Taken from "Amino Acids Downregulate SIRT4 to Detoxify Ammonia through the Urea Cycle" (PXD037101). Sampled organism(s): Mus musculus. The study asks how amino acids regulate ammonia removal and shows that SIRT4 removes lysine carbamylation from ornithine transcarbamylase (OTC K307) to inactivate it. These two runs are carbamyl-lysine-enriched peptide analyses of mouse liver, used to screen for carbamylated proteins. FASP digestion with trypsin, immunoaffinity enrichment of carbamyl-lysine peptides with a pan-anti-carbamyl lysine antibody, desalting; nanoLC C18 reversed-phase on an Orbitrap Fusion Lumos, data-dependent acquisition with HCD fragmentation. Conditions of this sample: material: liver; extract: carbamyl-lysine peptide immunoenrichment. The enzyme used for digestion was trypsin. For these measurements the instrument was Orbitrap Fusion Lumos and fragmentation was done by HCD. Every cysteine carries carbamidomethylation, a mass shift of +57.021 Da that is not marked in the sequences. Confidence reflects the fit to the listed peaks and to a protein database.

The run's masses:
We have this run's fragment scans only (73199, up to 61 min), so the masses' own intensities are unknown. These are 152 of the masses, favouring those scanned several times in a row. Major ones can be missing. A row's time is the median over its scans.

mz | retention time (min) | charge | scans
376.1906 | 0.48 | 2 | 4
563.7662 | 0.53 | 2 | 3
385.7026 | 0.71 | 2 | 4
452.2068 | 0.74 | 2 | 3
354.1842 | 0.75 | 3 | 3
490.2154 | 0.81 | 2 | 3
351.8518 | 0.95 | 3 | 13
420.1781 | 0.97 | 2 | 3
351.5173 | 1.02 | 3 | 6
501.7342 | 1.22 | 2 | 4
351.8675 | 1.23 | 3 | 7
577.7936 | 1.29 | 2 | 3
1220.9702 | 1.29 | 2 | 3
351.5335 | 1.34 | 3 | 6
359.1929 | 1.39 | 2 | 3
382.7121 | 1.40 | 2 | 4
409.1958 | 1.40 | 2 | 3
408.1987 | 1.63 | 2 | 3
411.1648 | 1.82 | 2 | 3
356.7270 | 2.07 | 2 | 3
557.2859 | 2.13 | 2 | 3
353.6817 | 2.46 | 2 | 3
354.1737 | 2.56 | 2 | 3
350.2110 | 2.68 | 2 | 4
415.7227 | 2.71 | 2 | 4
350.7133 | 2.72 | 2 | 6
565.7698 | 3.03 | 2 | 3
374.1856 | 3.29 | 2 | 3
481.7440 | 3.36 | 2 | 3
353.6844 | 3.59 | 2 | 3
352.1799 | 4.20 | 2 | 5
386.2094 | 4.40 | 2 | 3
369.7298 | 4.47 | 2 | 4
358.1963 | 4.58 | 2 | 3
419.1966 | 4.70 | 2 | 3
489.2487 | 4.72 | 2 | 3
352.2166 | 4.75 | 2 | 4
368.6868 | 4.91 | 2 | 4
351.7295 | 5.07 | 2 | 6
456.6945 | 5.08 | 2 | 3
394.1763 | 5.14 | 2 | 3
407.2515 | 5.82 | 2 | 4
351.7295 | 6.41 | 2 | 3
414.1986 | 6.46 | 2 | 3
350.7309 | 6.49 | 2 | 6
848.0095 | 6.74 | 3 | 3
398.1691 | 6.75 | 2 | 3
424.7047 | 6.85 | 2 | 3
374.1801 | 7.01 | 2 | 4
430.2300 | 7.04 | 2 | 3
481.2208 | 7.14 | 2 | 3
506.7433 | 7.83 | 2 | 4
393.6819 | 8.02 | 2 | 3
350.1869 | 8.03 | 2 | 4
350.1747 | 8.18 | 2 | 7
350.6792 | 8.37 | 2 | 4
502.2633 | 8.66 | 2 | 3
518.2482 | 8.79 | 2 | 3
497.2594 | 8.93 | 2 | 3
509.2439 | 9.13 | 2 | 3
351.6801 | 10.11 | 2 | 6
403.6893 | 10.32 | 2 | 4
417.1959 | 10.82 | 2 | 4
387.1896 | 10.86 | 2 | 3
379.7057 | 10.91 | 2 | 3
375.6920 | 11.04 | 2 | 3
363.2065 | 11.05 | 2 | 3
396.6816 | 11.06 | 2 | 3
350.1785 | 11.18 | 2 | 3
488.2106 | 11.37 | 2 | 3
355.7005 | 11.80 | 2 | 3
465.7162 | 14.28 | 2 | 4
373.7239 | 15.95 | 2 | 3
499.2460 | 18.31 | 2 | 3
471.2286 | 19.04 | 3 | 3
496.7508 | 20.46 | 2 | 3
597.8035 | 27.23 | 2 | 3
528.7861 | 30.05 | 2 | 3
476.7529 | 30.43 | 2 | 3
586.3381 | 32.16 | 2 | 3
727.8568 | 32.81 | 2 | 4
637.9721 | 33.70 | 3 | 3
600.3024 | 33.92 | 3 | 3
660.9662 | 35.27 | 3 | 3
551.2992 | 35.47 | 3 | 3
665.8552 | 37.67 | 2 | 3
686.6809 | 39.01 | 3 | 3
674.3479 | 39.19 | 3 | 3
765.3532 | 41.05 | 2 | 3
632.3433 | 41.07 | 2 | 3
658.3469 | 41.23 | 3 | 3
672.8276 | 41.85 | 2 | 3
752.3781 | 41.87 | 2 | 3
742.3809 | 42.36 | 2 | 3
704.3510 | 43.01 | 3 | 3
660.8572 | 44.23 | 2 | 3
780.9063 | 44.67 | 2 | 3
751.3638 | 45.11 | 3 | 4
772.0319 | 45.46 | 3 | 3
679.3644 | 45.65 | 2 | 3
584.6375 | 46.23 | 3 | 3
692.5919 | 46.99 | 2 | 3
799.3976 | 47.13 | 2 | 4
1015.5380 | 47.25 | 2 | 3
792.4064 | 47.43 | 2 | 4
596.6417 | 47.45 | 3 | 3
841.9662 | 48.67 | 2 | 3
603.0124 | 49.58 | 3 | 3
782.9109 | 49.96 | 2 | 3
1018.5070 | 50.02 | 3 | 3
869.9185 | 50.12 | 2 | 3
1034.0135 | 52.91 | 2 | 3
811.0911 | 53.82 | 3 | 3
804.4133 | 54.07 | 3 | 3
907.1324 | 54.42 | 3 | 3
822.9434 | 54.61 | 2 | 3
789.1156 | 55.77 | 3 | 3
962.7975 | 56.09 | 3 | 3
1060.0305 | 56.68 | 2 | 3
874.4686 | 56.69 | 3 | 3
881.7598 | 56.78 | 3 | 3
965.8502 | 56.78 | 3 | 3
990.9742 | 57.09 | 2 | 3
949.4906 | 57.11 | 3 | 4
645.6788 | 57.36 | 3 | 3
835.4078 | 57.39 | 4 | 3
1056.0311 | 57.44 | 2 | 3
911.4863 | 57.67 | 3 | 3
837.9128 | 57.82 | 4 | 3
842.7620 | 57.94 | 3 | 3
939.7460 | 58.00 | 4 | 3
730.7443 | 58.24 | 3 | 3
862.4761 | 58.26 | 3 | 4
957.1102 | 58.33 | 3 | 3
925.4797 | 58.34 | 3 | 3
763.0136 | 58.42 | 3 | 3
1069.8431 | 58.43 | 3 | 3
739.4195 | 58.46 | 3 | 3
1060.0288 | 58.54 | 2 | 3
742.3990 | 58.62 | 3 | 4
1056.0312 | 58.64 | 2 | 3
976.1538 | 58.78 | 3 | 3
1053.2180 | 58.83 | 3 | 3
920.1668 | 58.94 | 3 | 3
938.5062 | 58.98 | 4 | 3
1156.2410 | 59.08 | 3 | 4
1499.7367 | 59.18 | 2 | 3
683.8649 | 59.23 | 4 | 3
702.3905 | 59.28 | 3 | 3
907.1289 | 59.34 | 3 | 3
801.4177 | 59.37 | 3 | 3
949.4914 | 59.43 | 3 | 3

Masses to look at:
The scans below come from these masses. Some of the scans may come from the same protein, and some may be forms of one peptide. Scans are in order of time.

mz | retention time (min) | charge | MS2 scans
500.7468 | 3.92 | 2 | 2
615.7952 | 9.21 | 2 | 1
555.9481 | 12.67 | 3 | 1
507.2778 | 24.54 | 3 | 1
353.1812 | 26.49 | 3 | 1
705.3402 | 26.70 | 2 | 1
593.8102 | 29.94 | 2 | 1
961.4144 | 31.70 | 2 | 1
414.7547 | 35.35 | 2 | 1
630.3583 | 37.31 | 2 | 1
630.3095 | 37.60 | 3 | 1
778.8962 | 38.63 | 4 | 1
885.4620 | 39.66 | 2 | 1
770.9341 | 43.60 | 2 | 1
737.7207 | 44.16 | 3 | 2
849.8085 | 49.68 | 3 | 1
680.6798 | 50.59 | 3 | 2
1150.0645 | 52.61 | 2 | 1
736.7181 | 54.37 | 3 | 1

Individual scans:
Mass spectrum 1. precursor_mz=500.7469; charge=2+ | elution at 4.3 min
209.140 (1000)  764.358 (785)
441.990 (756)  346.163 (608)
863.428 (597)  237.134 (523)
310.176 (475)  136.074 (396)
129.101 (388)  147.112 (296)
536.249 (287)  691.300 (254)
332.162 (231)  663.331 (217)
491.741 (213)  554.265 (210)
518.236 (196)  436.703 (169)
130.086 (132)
Fragment ions:
147.112	y1 +K
310.176	y2 +Y
764.358	y6
863.428	y7 +V
237.134	b2 +HV
554.265	b5 +DTT
346.163	b6++ +H
129.101	y1-H2O
130.086	y1-NH3
536.249	b5-H2O
209.140	a2
491.741	p-H2O++
136.074	imm Y
Putative peptide: HVDTTHYK
Confidence: 98%
Protein: Aldehyde oxidase 1 (Aox1, O54754)

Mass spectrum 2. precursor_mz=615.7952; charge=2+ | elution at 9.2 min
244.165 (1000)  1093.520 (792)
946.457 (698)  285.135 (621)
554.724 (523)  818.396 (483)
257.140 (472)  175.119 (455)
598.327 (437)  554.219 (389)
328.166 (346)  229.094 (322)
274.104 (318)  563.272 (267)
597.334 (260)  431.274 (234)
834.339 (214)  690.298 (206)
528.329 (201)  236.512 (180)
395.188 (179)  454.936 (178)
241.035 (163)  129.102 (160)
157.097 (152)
Fragment ions:
175.119	y1 +R
690.298	y5
818.396	y6 +K
946.457	y7 +Q
1093.520	y8 +F
285.135	b2 +HF
395.188	b3-H2O
257.140	a2
Putative peptide: HFQKEEQER
Confidence: 99%
Protein: Ensconsin (Map7, O88735) (or a close relative)

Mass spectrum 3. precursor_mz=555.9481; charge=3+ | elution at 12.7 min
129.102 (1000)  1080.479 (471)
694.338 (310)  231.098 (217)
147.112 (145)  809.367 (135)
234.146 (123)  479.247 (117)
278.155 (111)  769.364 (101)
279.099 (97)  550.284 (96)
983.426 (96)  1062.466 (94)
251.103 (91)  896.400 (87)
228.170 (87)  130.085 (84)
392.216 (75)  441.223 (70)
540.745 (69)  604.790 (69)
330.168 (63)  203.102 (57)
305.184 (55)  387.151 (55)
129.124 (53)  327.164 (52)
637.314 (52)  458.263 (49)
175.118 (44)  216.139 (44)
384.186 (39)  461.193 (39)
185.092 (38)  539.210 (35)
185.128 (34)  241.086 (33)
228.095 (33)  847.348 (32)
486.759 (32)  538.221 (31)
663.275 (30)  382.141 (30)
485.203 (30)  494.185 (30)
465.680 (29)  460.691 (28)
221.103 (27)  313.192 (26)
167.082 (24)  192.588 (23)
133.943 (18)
Fragment ions:
147.112	y1 +K
234.146	y2 +S
305.184	y3 +A
392.216	y4 +S
479.247	y5 +S
550.284	y6 +A
637.314	y7 +S
694.338	y8 +G
809.367	y9 +N[+0.9840]
896.400	y10 +S
983.426	y11 +S
1080.479	y12 +P
540.745	y12++
604.790	y13++ +K
769.364	y16++ +TEV
458.263	b4
486.759	b9++
129.102	y1-H2O
130.085	y1-NH3
1062.466	y12-H2O
167.082	internal-PS-H2O
185.092	internal-PS
203.102	internal-TE-CO
228.170	internal-VK
231.098	internal-TE
330.168	internal-TEV
387.151	internal-PSSN[+0.9840]
Putative peptide: KTEVKPSSN[+0.9840]GSASSASK
Confidence: 99%
Protein: Trimeric intracellular cation channel type B (Tmem38b, Q9DAV9)

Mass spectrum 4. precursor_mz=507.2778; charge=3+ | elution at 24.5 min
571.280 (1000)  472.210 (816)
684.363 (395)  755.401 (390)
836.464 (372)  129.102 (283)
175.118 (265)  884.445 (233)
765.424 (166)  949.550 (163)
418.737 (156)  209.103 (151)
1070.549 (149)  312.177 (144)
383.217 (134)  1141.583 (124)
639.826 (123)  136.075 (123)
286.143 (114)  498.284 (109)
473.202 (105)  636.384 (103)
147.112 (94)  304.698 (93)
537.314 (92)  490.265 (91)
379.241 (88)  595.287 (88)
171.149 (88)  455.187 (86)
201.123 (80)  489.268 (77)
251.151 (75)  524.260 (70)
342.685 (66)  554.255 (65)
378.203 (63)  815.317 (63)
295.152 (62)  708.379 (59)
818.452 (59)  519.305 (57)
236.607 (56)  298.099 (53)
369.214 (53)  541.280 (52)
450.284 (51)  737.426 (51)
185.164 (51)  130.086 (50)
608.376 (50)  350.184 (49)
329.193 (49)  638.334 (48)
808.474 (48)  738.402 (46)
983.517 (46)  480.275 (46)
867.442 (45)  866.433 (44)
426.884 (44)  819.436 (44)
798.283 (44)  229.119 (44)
Fragment ions:
175.118	y1 +R
312.177	y2 +H
472.210	y3 +C
236.607	y3++
571.280	y4 +V
286.143	y4++
684.363	y5 +L
342.685	y5++
755.401	y6 +A
378.203	y6++
884.445	y7 +E
983.517	y8 +V
1070.549	y9 +S
1141.583	y10 +A
639.826	y11++ +H
426.884	y11+++
379.241	b3 +KLH
450.284	b4 +A
537.314	b5 +S
636.384	b6 +V
765.424	b7 +E
383.217	b7++
836.464	b8 +A
418.737	b8++
949.550	b9 +L
295.152	y2-NH3
455.187	y3-NH3
554.255	y4-NH3
866.433	y7-H2O
519.305	b5-H2O
818.452	b8-H2O
819.436	b8-NH3
808.474	a8
201.123	internal-VE-CO
209.103	internal-HA
229.119	internal-VE
251.151	internal-LH
298.099	internal-CH
867.442	y7-H2O iso1
Putative peptide: KLHASVEALVCHR
Confidence: 99%
Protein: Sorting nexin-2 (Snx2, Q9CWK8)

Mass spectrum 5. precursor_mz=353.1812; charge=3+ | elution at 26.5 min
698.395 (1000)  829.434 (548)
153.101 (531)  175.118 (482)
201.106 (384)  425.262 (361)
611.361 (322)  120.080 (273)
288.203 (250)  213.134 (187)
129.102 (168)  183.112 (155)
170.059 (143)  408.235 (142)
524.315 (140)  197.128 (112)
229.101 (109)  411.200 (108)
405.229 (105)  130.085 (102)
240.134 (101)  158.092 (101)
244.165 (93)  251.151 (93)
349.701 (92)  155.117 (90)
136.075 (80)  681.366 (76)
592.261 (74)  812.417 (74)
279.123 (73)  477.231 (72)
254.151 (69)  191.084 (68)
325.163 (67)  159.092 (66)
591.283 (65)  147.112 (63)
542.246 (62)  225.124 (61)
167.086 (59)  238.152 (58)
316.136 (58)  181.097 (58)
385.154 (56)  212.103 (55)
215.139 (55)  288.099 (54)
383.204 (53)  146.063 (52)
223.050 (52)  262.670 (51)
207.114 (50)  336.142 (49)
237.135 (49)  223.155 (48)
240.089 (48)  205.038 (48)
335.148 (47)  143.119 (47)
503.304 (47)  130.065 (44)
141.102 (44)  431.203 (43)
Fragment ions:
175.118	y1 +R
288.203	y2 +L
425.262	y3 +H
213.134	y3++
262.670	y4++ +V
611.361	y5 +S
698.395	y6 +S
349.701	y6++
829.434	y7 +M
229.101	b2 +MP
158.092	y1-NH3
408.235	y3-NH3
681.366	y6-NH3
201.106	a2
223.155	internal-HL-CO
237.135	internal-VH
251.151	internal-HL
411.200	internal-SSVH
Putative peptide: MPMSSVHLR
Confidence: 99%
Protein: Aldehyde oxidase 1 (Aox1, O54754)

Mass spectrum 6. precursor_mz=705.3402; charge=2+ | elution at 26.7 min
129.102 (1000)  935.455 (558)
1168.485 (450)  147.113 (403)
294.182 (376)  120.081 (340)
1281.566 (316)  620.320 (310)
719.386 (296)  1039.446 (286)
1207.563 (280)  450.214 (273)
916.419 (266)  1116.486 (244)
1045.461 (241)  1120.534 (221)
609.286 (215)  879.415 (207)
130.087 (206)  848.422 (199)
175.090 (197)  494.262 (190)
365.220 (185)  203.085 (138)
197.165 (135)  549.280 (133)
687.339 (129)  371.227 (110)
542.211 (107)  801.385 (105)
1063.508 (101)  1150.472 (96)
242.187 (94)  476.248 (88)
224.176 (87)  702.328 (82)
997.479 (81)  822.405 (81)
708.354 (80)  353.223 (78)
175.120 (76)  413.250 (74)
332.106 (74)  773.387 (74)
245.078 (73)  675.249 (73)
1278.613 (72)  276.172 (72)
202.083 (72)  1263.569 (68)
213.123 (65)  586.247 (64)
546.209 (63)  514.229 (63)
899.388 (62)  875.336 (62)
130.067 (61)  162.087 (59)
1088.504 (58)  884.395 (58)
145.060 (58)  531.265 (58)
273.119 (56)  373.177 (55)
Fragment ions:
147.113	y1 +K
294.182	y2 +F
365.220	y3 +A
494.262	y4 +E
609.286	y5 +D
708.354	y6 +V
822.405	y7 +N
879.415	y8 +G
1039.446	y9 +C
1168.485	y10 +E
1281.566	y11 +L
242.187	b2 +KL
371.227	b3 +E
531.265	b4 +C
702.328	b6 +GN
801.385	b7 +V
916.419	b8 +D
1045.461	b9 +E
1116.486	b10 +A
1263.569	b11 +F
129.102	y1-H2O
130.087	y1-NH3
276.172	y2-H2O
476.248	y4-H2O
1150.472	y10-H2O
224.176	b2-H2O
353.223	b3-H2O
514.229	b4-NH3
899.388	b8-NH3
1088.504	a10
245.078	internal-DE
120.081	imm F
Putative peptide: KLECGNVDEAFK
Confidence: 99%
Protein: Aldehyde oxidase 1 (Aox1, O54754)

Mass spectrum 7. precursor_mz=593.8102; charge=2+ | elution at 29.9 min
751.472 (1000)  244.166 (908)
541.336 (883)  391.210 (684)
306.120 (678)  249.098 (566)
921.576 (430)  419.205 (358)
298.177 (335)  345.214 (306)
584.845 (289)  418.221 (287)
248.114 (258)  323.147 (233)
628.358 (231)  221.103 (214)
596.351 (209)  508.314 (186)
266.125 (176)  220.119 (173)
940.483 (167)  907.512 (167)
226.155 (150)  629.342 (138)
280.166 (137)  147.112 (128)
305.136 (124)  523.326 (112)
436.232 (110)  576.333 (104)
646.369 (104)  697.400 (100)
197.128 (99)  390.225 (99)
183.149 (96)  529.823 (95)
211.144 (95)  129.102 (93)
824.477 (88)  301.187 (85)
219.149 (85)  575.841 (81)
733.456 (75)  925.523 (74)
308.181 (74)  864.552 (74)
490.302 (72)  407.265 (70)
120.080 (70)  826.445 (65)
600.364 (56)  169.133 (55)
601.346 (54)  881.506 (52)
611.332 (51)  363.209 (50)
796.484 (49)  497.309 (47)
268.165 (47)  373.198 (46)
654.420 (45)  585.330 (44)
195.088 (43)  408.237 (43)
Fragment ions:
596.351	y5
697.400	y6 +T
826.445	y7 +E
940.483	y8 +N
219.149	a2
120.080	imm F
Putative peptide: VFNETPINPR
Confidence: 60%
Lower-ranked matches: anything else [40%]
Protein: Coatomer subunit gamma-1 (Copg1, Q9QZE5), if the peptide is right

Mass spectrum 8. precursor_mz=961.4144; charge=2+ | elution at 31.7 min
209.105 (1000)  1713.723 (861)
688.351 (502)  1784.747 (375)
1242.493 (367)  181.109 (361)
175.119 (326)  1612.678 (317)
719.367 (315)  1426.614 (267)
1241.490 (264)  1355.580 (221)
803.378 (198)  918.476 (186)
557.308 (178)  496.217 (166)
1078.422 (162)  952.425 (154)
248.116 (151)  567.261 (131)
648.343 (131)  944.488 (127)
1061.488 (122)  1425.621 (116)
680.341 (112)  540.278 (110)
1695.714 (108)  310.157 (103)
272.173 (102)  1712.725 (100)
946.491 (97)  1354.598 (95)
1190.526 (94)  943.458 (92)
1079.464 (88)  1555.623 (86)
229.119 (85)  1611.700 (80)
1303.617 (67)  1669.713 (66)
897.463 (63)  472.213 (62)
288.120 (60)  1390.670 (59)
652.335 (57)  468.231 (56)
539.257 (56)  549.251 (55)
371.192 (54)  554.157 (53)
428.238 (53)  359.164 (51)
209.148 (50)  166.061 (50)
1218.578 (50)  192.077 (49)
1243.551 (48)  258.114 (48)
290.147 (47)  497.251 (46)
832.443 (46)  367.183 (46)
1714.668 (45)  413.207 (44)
Fragment ions:
175.119	y1 +R
290.147	y2 +D
557.308	y5 +PAV
688.351	y6 +M
803.378	y7 +D
1078.422	y9 +CD
1241.490	y10 +Y
1354.598	y11 +I
1425.621	y12 +A
1611.700	y14 +GE
1712.725	y15 +T
209.105	b2 +HA
310.157	b3 +T
496.217	b5 +GE
567.261	b6 +A
680.341	b7 +I
540.278	y5-NH3
1695.714	y15-NH3
549.251	b6-H2O
413.207	b8-H2O++
181.109	a2
539.257	a6
952.425	p-NH3++
288.120	internal-TGE
371.192	internal-GEAI
554.157	internal-YCDD
1242.493	y10 iso1
1426.614	y12 iso1
1713.723	y15 iso1
Putative peptide: HATGEAIYCDDMPAVDR picked at isotope +1
Confidence: 99%
Protein: Aldehyde oxidase 1 (Aox1, O54754)

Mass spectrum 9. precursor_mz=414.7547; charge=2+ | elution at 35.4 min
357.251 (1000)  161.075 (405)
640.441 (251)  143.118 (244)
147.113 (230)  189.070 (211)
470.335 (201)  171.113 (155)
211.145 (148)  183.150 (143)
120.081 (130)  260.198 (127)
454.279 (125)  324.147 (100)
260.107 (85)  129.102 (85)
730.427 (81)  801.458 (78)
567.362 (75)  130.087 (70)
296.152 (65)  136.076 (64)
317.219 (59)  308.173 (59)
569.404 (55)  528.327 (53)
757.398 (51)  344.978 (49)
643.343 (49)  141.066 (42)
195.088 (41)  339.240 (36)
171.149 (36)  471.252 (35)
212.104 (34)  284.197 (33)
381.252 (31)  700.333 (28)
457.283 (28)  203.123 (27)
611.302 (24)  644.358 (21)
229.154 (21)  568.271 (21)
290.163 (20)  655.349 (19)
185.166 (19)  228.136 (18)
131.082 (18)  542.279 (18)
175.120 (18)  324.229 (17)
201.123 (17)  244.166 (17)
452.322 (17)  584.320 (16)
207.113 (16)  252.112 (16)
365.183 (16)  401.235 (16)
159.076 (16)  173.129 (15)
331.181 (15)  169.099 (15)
Fragment ions:
147.113	y1 +K
260.198	y2 +L
357.251	y3 +P
470.335	y4 +I
569.404	y5 +V
640.441	y6 +A
189.070	b2 +GM
260.107	b3 +A
129.102	y1-H2O
130.087	y1-NH3
339.240	y3-H2O
452.322	y4-H2O
161.075	a2
143.118	internal-AV-CO
171.113	internal-AV
183.150	internal-IP-CO
211.145	internal-IP
284.197	internal-AVI
324.229	internal-IPL
381.252	internal-AVIP
Putative peptide: GMAVIPLK
Confidence: 99%
Protein: Aldehyde oxidase 1 (Aox1, O54754)

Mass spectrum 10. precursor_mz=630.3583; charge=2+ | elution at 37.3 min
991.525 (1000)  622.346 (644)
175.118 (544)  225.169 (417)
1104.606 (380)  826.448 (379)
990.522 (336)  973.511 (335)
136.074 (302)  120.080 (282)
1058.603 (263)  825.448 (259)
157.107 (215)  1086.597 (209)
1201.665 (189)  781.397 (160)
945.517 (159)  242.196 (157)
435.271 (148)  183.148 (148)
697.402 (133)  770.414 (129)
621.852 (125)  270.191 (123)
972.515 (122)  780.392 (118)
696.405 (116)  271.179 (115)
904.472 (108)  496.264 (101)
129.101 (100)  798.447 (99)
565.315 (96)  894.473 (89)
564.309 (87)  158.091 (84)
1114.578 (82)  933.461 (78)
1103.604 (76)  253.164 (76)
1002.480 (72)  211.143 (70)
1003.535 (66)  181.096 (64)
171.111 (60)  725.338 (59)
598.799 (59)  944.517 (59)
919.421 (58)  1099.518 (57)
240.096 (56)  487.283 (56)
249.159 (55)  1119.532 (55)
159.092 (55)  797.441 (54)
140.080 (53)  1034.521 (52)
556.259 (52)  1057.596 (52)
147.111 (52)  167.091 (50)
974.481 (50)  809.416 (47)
Fragment ions:
175.118	y1 +R
435.271	y3 +FL
564.309	y4 +E
780.392	y6 +SE
990.522	y8 +PL
1103.604	y9 +I
270.191	b2 +RI
696.405	b6
825.448	b7 +E
972.515	b8 +F
157.107	y1-H2O
158.091	y1-NH3
271.179	y2-NH3
973.511	y8-NH3
1086.597	y9-NH3
253.164	b2-NH3
242.196	a2
944.517	a8
621.852	p-NH3++
556.259	internal-PLSEE
120.080	imm F
Putative peptide: RIPLSEEFLR
Confidence: 99%
Protein: Aldehyde oxidase 1 (Aox1, O54754)

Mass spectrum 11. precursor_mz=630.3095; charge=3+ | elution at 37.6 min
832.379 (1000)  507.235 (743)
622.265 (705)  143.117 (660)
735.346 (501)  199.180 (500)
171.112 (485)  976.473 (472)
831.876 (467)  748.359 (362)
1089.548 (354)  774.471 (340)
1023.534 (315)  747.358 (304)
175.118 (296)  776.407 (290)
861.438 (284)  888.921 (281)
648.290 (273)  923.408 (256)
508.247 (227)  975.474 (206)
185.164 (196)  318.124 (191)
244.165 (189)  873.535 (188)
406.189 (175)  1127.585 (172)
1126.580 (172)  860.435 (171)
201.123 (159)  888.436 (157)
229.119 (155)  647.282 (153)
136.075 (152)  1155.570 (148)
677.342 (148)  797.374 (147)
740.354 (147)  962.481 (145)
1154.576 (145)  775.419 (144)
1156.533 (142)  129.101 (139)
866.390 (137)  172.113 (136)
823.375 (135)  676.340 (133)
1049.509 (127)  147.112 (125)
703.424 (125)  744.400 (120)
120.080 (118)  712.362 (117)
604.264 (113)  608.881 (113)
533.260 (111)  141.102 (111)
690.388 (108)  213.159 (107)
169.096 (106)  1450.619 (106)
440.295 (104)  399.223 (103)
Fragment ions:
175.118	y1 +R
406.189	y3 +AC
507.235	y4 +T
622.265	y5 +D
735.346	y6 +L
866.390	y7 +M
923.408	y8 +G
831.876	y14++
888.436	y15++ +I
440.295	b4
1023.534	b9
1154.576	b10 +M
318.124	y2-NH3
823.375	y14-NH3++
199.180	a2
1126.580	a10
1127.585	a10 iso1
1155.570	b10 iso1
Putative peptide: LIGRPWNEGMLDTACR
Confidence: 99%
Protein: a variant or close relative of Aldehyde oxidase 1 (Aox1, O54754)

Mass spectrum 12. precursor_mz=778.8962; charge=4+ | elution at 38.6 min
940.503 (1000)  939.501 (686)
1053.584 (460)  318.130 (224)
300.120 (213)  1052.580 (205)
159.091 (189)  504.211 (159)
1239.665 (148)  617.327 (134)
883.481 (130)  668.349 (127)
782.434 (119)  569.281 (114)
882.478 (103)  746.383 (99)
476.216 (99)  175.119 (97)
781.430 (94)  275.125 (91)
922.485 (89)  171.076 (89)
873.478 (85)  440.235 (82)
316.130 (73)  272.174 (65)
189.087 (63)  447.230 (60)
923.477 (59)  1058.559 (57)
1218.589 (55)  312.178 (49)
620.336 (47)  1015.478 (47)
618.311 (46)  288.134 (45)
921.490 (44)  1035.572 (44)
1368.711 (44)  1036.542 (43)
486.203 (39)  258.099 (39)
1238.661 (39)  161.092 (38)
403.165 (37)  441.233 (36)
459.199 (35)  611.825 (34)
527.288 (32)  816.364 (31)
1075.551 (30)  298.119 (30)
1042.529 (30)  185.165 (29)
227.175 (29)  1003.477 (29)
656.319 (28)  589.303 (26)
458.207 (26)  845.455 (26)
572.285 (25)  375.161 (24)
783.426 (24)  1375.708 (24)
Fragment ions:
175.119	y1 +R
447.230	y4 +GNT
617.327	y6 +GL
746.383	y7 +E
845.455	y8 +V
1375.708	y14
275.125	b2 +HH
656.319	b6
816.364	b7 +C
Putative peptide: HHPVNACLTPICSLHGTAVTTVEGLGNTR
Confidence: 90%
Protein: Aldehyde oxidase 1 (Aox1, O54754)

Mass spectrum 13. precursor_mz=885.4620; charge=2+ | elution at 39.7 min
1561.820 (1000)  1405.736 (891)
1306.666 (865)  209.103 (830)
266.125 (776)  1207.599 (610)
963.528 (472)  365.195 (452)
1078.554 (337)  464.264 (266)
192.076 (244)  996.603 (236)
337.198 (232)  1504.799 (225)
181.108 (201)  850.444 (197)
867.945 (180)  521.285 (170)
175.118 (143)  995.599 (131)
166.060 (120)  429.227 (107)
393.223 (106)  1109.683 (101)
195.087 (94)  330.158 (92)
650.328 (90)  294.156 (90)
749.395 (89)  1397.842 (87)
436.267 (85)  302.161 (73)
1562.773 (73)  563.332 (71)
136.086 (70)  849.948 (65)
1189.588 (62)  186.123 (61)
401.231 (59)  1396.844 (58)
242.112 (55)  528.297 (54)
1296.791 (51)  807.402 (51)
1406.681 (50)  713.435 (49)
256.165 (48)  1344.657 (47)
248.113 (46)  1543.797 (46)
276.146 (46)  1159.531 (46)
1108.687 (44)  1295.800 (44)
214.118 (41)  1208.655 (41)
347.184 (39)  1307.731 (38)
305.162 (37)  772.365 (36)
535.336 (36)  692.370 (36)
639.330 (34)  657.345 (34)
Fragment ions:
175.118	y1 +R
393.223	y3 +AF
521.285	y4 +Q
650.328	y5 +E
749.395	y6 +V
850.444	y7 +T
963.528	y8 +I
1078.554	y9 +D
1207.599	y10 +E
1306.666	y11 +V
1405.736	y12 +V
1504.799	y13 +V
1561.820	y14 +G
849.948	y15++ +H
209.103	b2 +AH
266.125	b3 +G
365.195	b4 +V
464.264	b5 +V
563.332	b6 +V
692.370	b7 +E
807.402	b8 +D
305.162	y2-NH3
1189.588	y10-H2O
248.113	b3-H2O
347.184	b4-H2O
181.108	a2
337.198	a4
436.267	a5
535.336	a6
195.087	internal-HG
256.165	internal-GVV
294.156	internal-HGV
Putative peptide: AHGVVVEDITVEQAFR
Confidence: 99%
Protein: Haloacid dehalogenase-like hydrolase domain-containing protein 3 (Hdhd3, Q9CYW4)

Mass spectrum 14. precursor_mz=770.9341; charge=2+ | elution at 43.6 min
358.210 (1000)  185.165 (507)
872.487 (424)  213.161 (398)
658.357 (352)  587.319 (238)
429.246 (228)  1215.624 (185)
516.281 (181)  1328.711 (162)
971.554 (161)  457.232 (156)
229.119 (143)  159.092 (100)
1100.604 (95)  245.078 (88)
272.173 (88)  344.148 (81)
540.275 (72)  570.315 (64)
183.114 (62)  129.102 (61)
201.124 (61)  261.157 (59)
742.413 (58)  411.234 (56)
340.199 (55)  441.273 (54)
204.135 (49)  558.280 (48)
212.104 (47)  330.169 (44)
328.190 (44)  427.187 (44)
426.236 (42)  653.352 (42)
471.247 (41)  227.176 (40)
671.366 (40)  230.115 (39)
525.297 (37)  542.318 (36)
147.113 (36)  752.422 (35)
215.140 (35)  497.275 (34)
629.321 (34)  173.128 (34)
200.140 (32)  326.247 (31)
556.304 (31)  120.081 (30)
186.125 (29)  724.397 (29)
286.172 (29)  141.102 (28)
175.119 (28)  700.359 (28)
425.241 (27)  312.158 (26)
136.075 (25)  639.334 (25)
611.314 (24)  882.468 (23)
Fragment ions:
147.113	y1 +K
204.135	y2 +G
261.157	y3 +G
358.210	y4 +P
429.246	y5 +A
516.281	y6 +S
587.319	y7 +A
658.357	y8 +A
872.487	y10 +TL
971.554	y11 +V
1100.604	y12 +E
1215.624	y13 +D
1328.711	y14 +L
213.161	b2 +LV
326.247	b3 +L
441.273	b4 +D
570.315	b5 +E
129.102	y1-H2O
186.125	y2-H2O
340.199	y4-H2O
752.422	b7-H2O
185.165	a2
542.318	a5
173.128	internal-VT-CO
183.114	internal-VT-H2O
201.124	internal-VT
212.104	internal-PGG
215.140	internal-TL
229.119	internal-LD
230.115	internal-AAS
245.078	internal-DE
312.158	internal-EVT-H2O
328.190	internal-VLD
330.169	internal-EVT
344.148	internal-DEV
457.232	internal-VLDE
Putative peptide: LVLDEVTLAASAPGGK
Confidence: 99%
Protein: Aldehyde oxidase 1 (Aox1, O54754)

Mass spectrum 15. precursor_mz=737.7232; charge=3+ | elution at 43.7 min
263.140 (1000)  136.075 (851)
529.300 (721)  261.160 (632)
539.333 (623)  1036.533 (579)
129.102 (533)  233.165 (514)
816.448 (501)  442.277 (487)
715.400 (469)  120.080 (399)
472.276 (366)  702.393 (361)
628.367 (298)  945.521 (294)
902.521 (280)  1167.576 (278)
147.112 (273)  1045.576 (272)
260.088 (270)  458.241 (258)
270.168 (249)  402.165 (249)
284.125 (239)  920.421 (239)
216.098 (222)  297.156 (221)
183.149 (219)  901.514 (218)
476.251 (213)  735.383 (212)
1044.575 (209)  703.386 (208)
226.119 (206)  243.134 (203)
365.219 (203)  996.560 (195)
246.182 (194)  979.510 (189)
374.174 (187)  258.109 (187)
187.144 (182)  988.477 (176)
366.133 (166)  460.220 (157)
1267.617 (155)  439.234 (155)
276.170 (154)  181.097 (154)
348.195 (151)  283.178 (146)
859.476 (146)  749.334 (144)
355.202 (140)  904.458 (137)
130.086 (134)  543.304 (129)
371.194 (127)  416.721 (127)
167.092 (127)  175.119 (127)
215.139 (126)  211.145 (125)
Fragment ions:
147.112	y1 +K
246.182	y2 +V
472.276	y4 +PE
529.300	y5 +G
628.367	y6 +V
715.400	y7 +S
816.448	y8 +T
979.510	y9 +Y
1036.533	y10 +G
1167.576	y11 +M
276.170	b2 +FK
439.234	b3 +Y
735.383	b6 +PQA
416.721	b7++ +P
945.521	b8 +I
129.102	y1-H2O
130.086	y1-NH3
284.125	internal-GPE
297.156	internal-PQA
460.220	internal-YPQA
120.080	imm F
136.075	imm Y
Putative peptide: FKYPQAPIVMGYTSVGPEVK
Confidence: 99%
Protein: Aldehyde oxidase 1 (Aox1, O54754)

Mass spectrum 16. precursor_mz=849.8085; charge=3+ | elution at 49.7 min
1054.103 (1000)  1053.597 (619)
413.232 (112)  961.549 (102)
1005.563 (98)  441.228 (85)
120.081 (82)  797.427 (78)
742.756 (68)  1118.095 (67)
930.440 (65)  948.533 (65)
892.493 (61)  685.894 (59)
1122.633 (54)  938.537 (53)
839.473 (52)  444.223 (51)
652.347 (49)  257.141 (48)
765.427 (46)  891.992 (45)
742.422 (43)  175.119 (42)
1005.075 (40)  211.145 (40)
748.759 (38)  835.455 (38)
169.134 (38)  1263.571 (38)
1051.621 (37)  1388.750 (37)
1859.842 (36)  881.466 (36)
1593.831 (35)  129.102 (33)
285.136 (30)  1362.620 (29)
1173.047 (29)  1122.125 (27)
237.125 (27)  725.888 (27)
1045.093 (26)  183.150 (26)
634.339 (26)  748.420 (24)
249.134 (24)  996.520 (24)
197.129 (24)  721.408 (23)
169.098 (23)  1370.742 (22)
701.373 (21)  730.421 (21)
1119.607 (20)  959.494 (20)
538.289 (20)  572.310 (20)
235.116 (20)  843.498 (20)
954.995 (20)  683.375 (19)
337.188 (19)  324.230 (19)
Fragment ions:
175.119	y1 +R
730.421	y7
843.498	y8 +L
685.894	y12++
835.455	y15++ +SPD
891.992	y16++ +I
948.533	y17++ +I
1005.075	y18++ +I
1053.597	y19++ +P
1122.125	y20++ +H
748.420	y20+++
441.228	b4
444.223	y4-NH3
1045.093	y19-NH3++
129.102	a2
413.232	a4
324.230	internal-PII
120.081	imm F
748.759	y20+++ iso1
892.493	y16++ iso1
1054.103	y19++ iso1
1122.633	y20++ iso1
Putative peptide: GVFHPIIISPDRIEELGVISQAR picked at isotope +1
Confidence: 90%
Protein: Aldehyde oxidase 1 (Aox1, O54754)

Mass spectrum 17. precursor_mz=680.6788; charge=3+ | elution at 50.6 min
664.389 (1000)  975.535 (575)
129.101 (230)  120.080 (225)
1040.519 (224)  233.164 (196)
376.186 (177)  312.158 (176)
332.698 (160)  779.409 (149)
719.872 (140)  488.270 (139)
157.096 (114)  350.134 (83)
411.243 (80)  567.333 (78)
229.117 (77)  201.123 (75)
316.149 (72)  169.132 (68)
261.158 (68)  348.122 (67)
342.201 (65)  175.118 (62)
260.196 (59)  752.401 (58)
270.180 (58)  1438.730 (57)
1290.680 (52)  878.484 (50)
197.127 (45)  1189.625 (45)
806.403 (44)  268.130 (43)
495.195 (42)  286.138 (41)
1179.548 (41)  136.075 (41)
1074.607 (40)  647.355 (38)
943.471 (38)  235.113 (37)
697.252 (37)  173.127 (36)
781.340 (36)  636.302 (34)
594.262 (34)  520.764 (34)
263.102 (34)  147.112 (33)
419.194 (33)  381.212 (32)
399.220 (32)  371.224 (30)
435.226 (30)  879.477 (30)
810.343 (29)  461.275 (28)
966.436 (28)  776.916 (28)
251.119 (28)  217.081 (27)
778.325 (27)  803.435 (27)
Fragment ions:
175.118	y1 +R
411.243	y3 +VH
567.333	y5 +GV
664.389	y6 +P
332.698	y6++
779.409	y7 +D
878.484	y8 +V
975.535	y9 +P
488.270	y9++
1074.607	y10 +V
1189.625	y11 +D
1290.680	y12 +T
157.096	b2 +GV
270.180	b3 +L
966.436	b9
647.355	y6-NH3
381.212	y7-H2O++
129.101	a2
169.132	internal-VP-CO
173.127	internal-LS-CO
197.127	internal-VP
201.123	internal-LS
217.081	internal-TD
263.102	internal-DF
316.149	internal-LSD
348.122	internal-MTD
350.134	internal-SDF
120.080	imm F
Putative peptide: GVLSDFMTDVPVDPGVVHR
Confidence: 99%
Protein: Tumor protein D54 (Tpd52l2, Q9CYZ2)
Another precursor seems to contribute: FIDLLPTSLPHAVTCDIK, charge 3, m/z 680.70; its peaks: y1 147.112, y2 260.196, b2 261.158, b3 376.186, y5 636.302, y7 806.403, y9 1040.519, y13 1438.730

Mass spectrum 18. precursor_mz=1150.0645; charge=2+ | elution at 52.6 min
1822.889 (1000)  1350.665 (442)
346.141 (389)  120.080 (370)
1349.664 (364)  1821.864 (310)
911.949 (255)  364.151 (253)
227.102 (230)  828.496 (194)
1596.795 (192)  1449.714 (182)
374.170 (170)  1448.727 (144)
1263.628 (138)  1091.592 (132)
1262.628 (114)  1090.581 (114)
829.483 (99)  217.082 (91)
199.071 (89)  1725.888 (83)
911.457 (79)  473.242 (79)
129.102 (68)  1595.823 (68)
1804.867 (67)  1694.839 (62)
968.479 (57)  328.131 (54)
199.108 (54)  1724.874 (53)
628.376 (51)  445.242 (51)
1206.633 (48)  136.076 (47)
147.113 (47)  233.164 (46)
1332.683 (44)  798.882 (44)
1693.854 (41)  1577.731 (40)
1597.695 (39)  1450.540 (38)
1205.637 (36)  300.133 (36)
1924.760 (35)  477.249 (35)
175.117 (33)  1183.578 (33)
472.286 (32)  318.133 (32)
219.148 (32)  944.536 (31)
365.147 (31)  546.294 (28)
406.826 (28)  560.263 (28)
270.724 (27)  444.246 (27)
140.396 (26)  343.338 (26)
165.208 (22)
Fragment ions:
147.113	y1 +K
472.286	y4 +PEV
628.376	y5 +R
828.496	y7 +SI
1090.581	y9 +FD
1205.637	y10 +D
1262.628	y11 +G
1349.664	y12 +S
1448.727	y13 +V
1595.823	y14 +F
1724.874	y15 +E
911.457	y16++ +P
217.082	b2 +ES
364.151	b3 +F
129.102	y1-H2O
1804.867	y16-NH3
199.071	b2-H2O
346.141	b3-H2O
374.170	internal-PEF
445.242	internal-SFLP
473.242	internal-PEFV
120.080	imm F
1091.592	y9 iso1
1206.633	y10 iso1
1263.628	y11 iso1
1350.665	y12 iso1
1725.888	y15 iso1
Putative peptide: ESFLPEFVSGDFDSIRPEVK picked at isotope +1
Confidence: 90%
Protein: Thiamine pyrophosphokinase 1 (Tpk1, Q9R0M5)

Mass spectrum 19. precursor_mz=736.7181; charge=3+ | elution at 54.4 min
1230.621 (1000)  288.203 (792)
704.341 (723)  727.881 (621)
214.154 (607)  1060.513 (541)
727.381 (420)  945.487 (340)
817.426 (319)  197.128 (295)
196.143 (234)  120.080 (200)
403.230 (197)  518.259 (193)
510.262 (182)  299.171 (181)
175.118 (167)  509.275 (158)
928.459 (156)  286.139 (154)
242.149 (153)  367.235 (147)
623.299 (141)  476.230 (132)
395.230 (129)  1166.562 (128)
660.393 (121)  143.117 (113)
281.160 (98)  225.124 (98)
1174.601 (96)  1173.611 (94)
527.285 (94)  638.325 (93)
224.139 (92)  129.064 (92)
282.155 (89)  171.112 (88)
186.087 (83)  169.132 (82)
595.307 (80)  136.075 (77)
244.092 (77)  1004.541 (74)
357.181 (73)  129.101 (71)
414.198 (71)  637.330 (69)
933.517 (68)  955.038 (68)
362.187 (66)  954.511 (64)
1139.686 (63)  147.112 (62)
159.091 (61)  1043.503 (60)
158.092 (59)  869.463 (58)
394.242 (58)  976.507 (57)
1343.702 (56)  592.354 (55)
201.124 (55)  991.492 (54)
Fragment ions:
147.112	y1 +K
660.393	y6
933.517	y8 +CI
1004.541	y9 +A
129.101	y1-H2O
120.080	imm F
Putative peptide: GFGFPQAGLVTEACITEVAIK
Confidence: 60%
Lower-ranked matches: anything else [40%]
Protein: Aldehyde oxidase 1 (Aox1, O54754), if the peptide is right

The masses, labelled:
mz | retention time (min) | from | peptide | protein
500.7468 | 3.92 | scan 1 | HVDTTHYK | Aox1
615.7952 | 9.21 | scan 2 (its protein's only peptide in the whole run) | HFQKEEQER | Map7 (or a close relative) (rests on one peptide)
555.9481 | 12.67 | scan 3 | KTEVKPSSN[+0.9840]GSASSASK | Tmem38b
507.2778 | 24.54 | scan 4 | KLHASVEALVCHR | Snx2
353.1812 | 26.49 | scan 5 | MPMSSVHLR | Aox1
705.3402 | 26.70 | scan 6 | KLECGNVDEAFK | Aox1
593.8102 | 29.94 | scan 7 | VFNETPINPR (uncertain) | Copg1, if the peptide is right
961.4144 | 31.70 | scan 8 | HATGEAIYCDDMPAVDR picked at isotope +1 | Aox1
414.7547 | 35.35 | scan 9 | GMAVIPLK | Aox1
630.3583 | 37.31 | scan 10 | RIPLSEEFLR | Aox1
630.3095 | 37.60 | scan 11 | LIGRPWNEGMLDTACR | a variant or close relative of Aox1
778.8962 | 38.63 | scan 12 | HHPVNACLTPICSLHGTAVTTVEGLGNTR | Aox1
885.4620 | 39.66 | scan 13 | AHGVVVEDITVEQAFR | Hdhd3
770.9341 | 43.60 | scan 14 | LVLDEVTLAASAPGGK | Aox1
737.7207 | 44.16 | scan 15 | FKYPQAPIVMGYTSVGPEVK | Aox1
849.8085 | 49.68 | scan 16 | GVFHPIIISPDRIEELGVISQAR picked at isotope +1 | Aox1
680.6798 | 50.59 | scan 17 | GVLSDFMTDVPVDPGVVHR | Tpd52l2
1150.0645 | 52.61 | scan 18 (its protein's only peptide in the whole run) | ESFLPEFVSGDFDSIRPEVK picked at isotope +1 | Tpk1 (rests on one peptide)
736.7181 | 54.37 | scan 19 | GFGFPQAGLVTEACITEVAIK (uncertain) | Aox1, if the peptide is right

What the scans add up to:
- Scans 1, 5, 6, 8, 9, 10, 11, 12, 14, 15 and 16: 11 peptides of Aldehyde oxidase 1 (Aox1, O54754) or of its close relatives. Scan 19 may belong here too.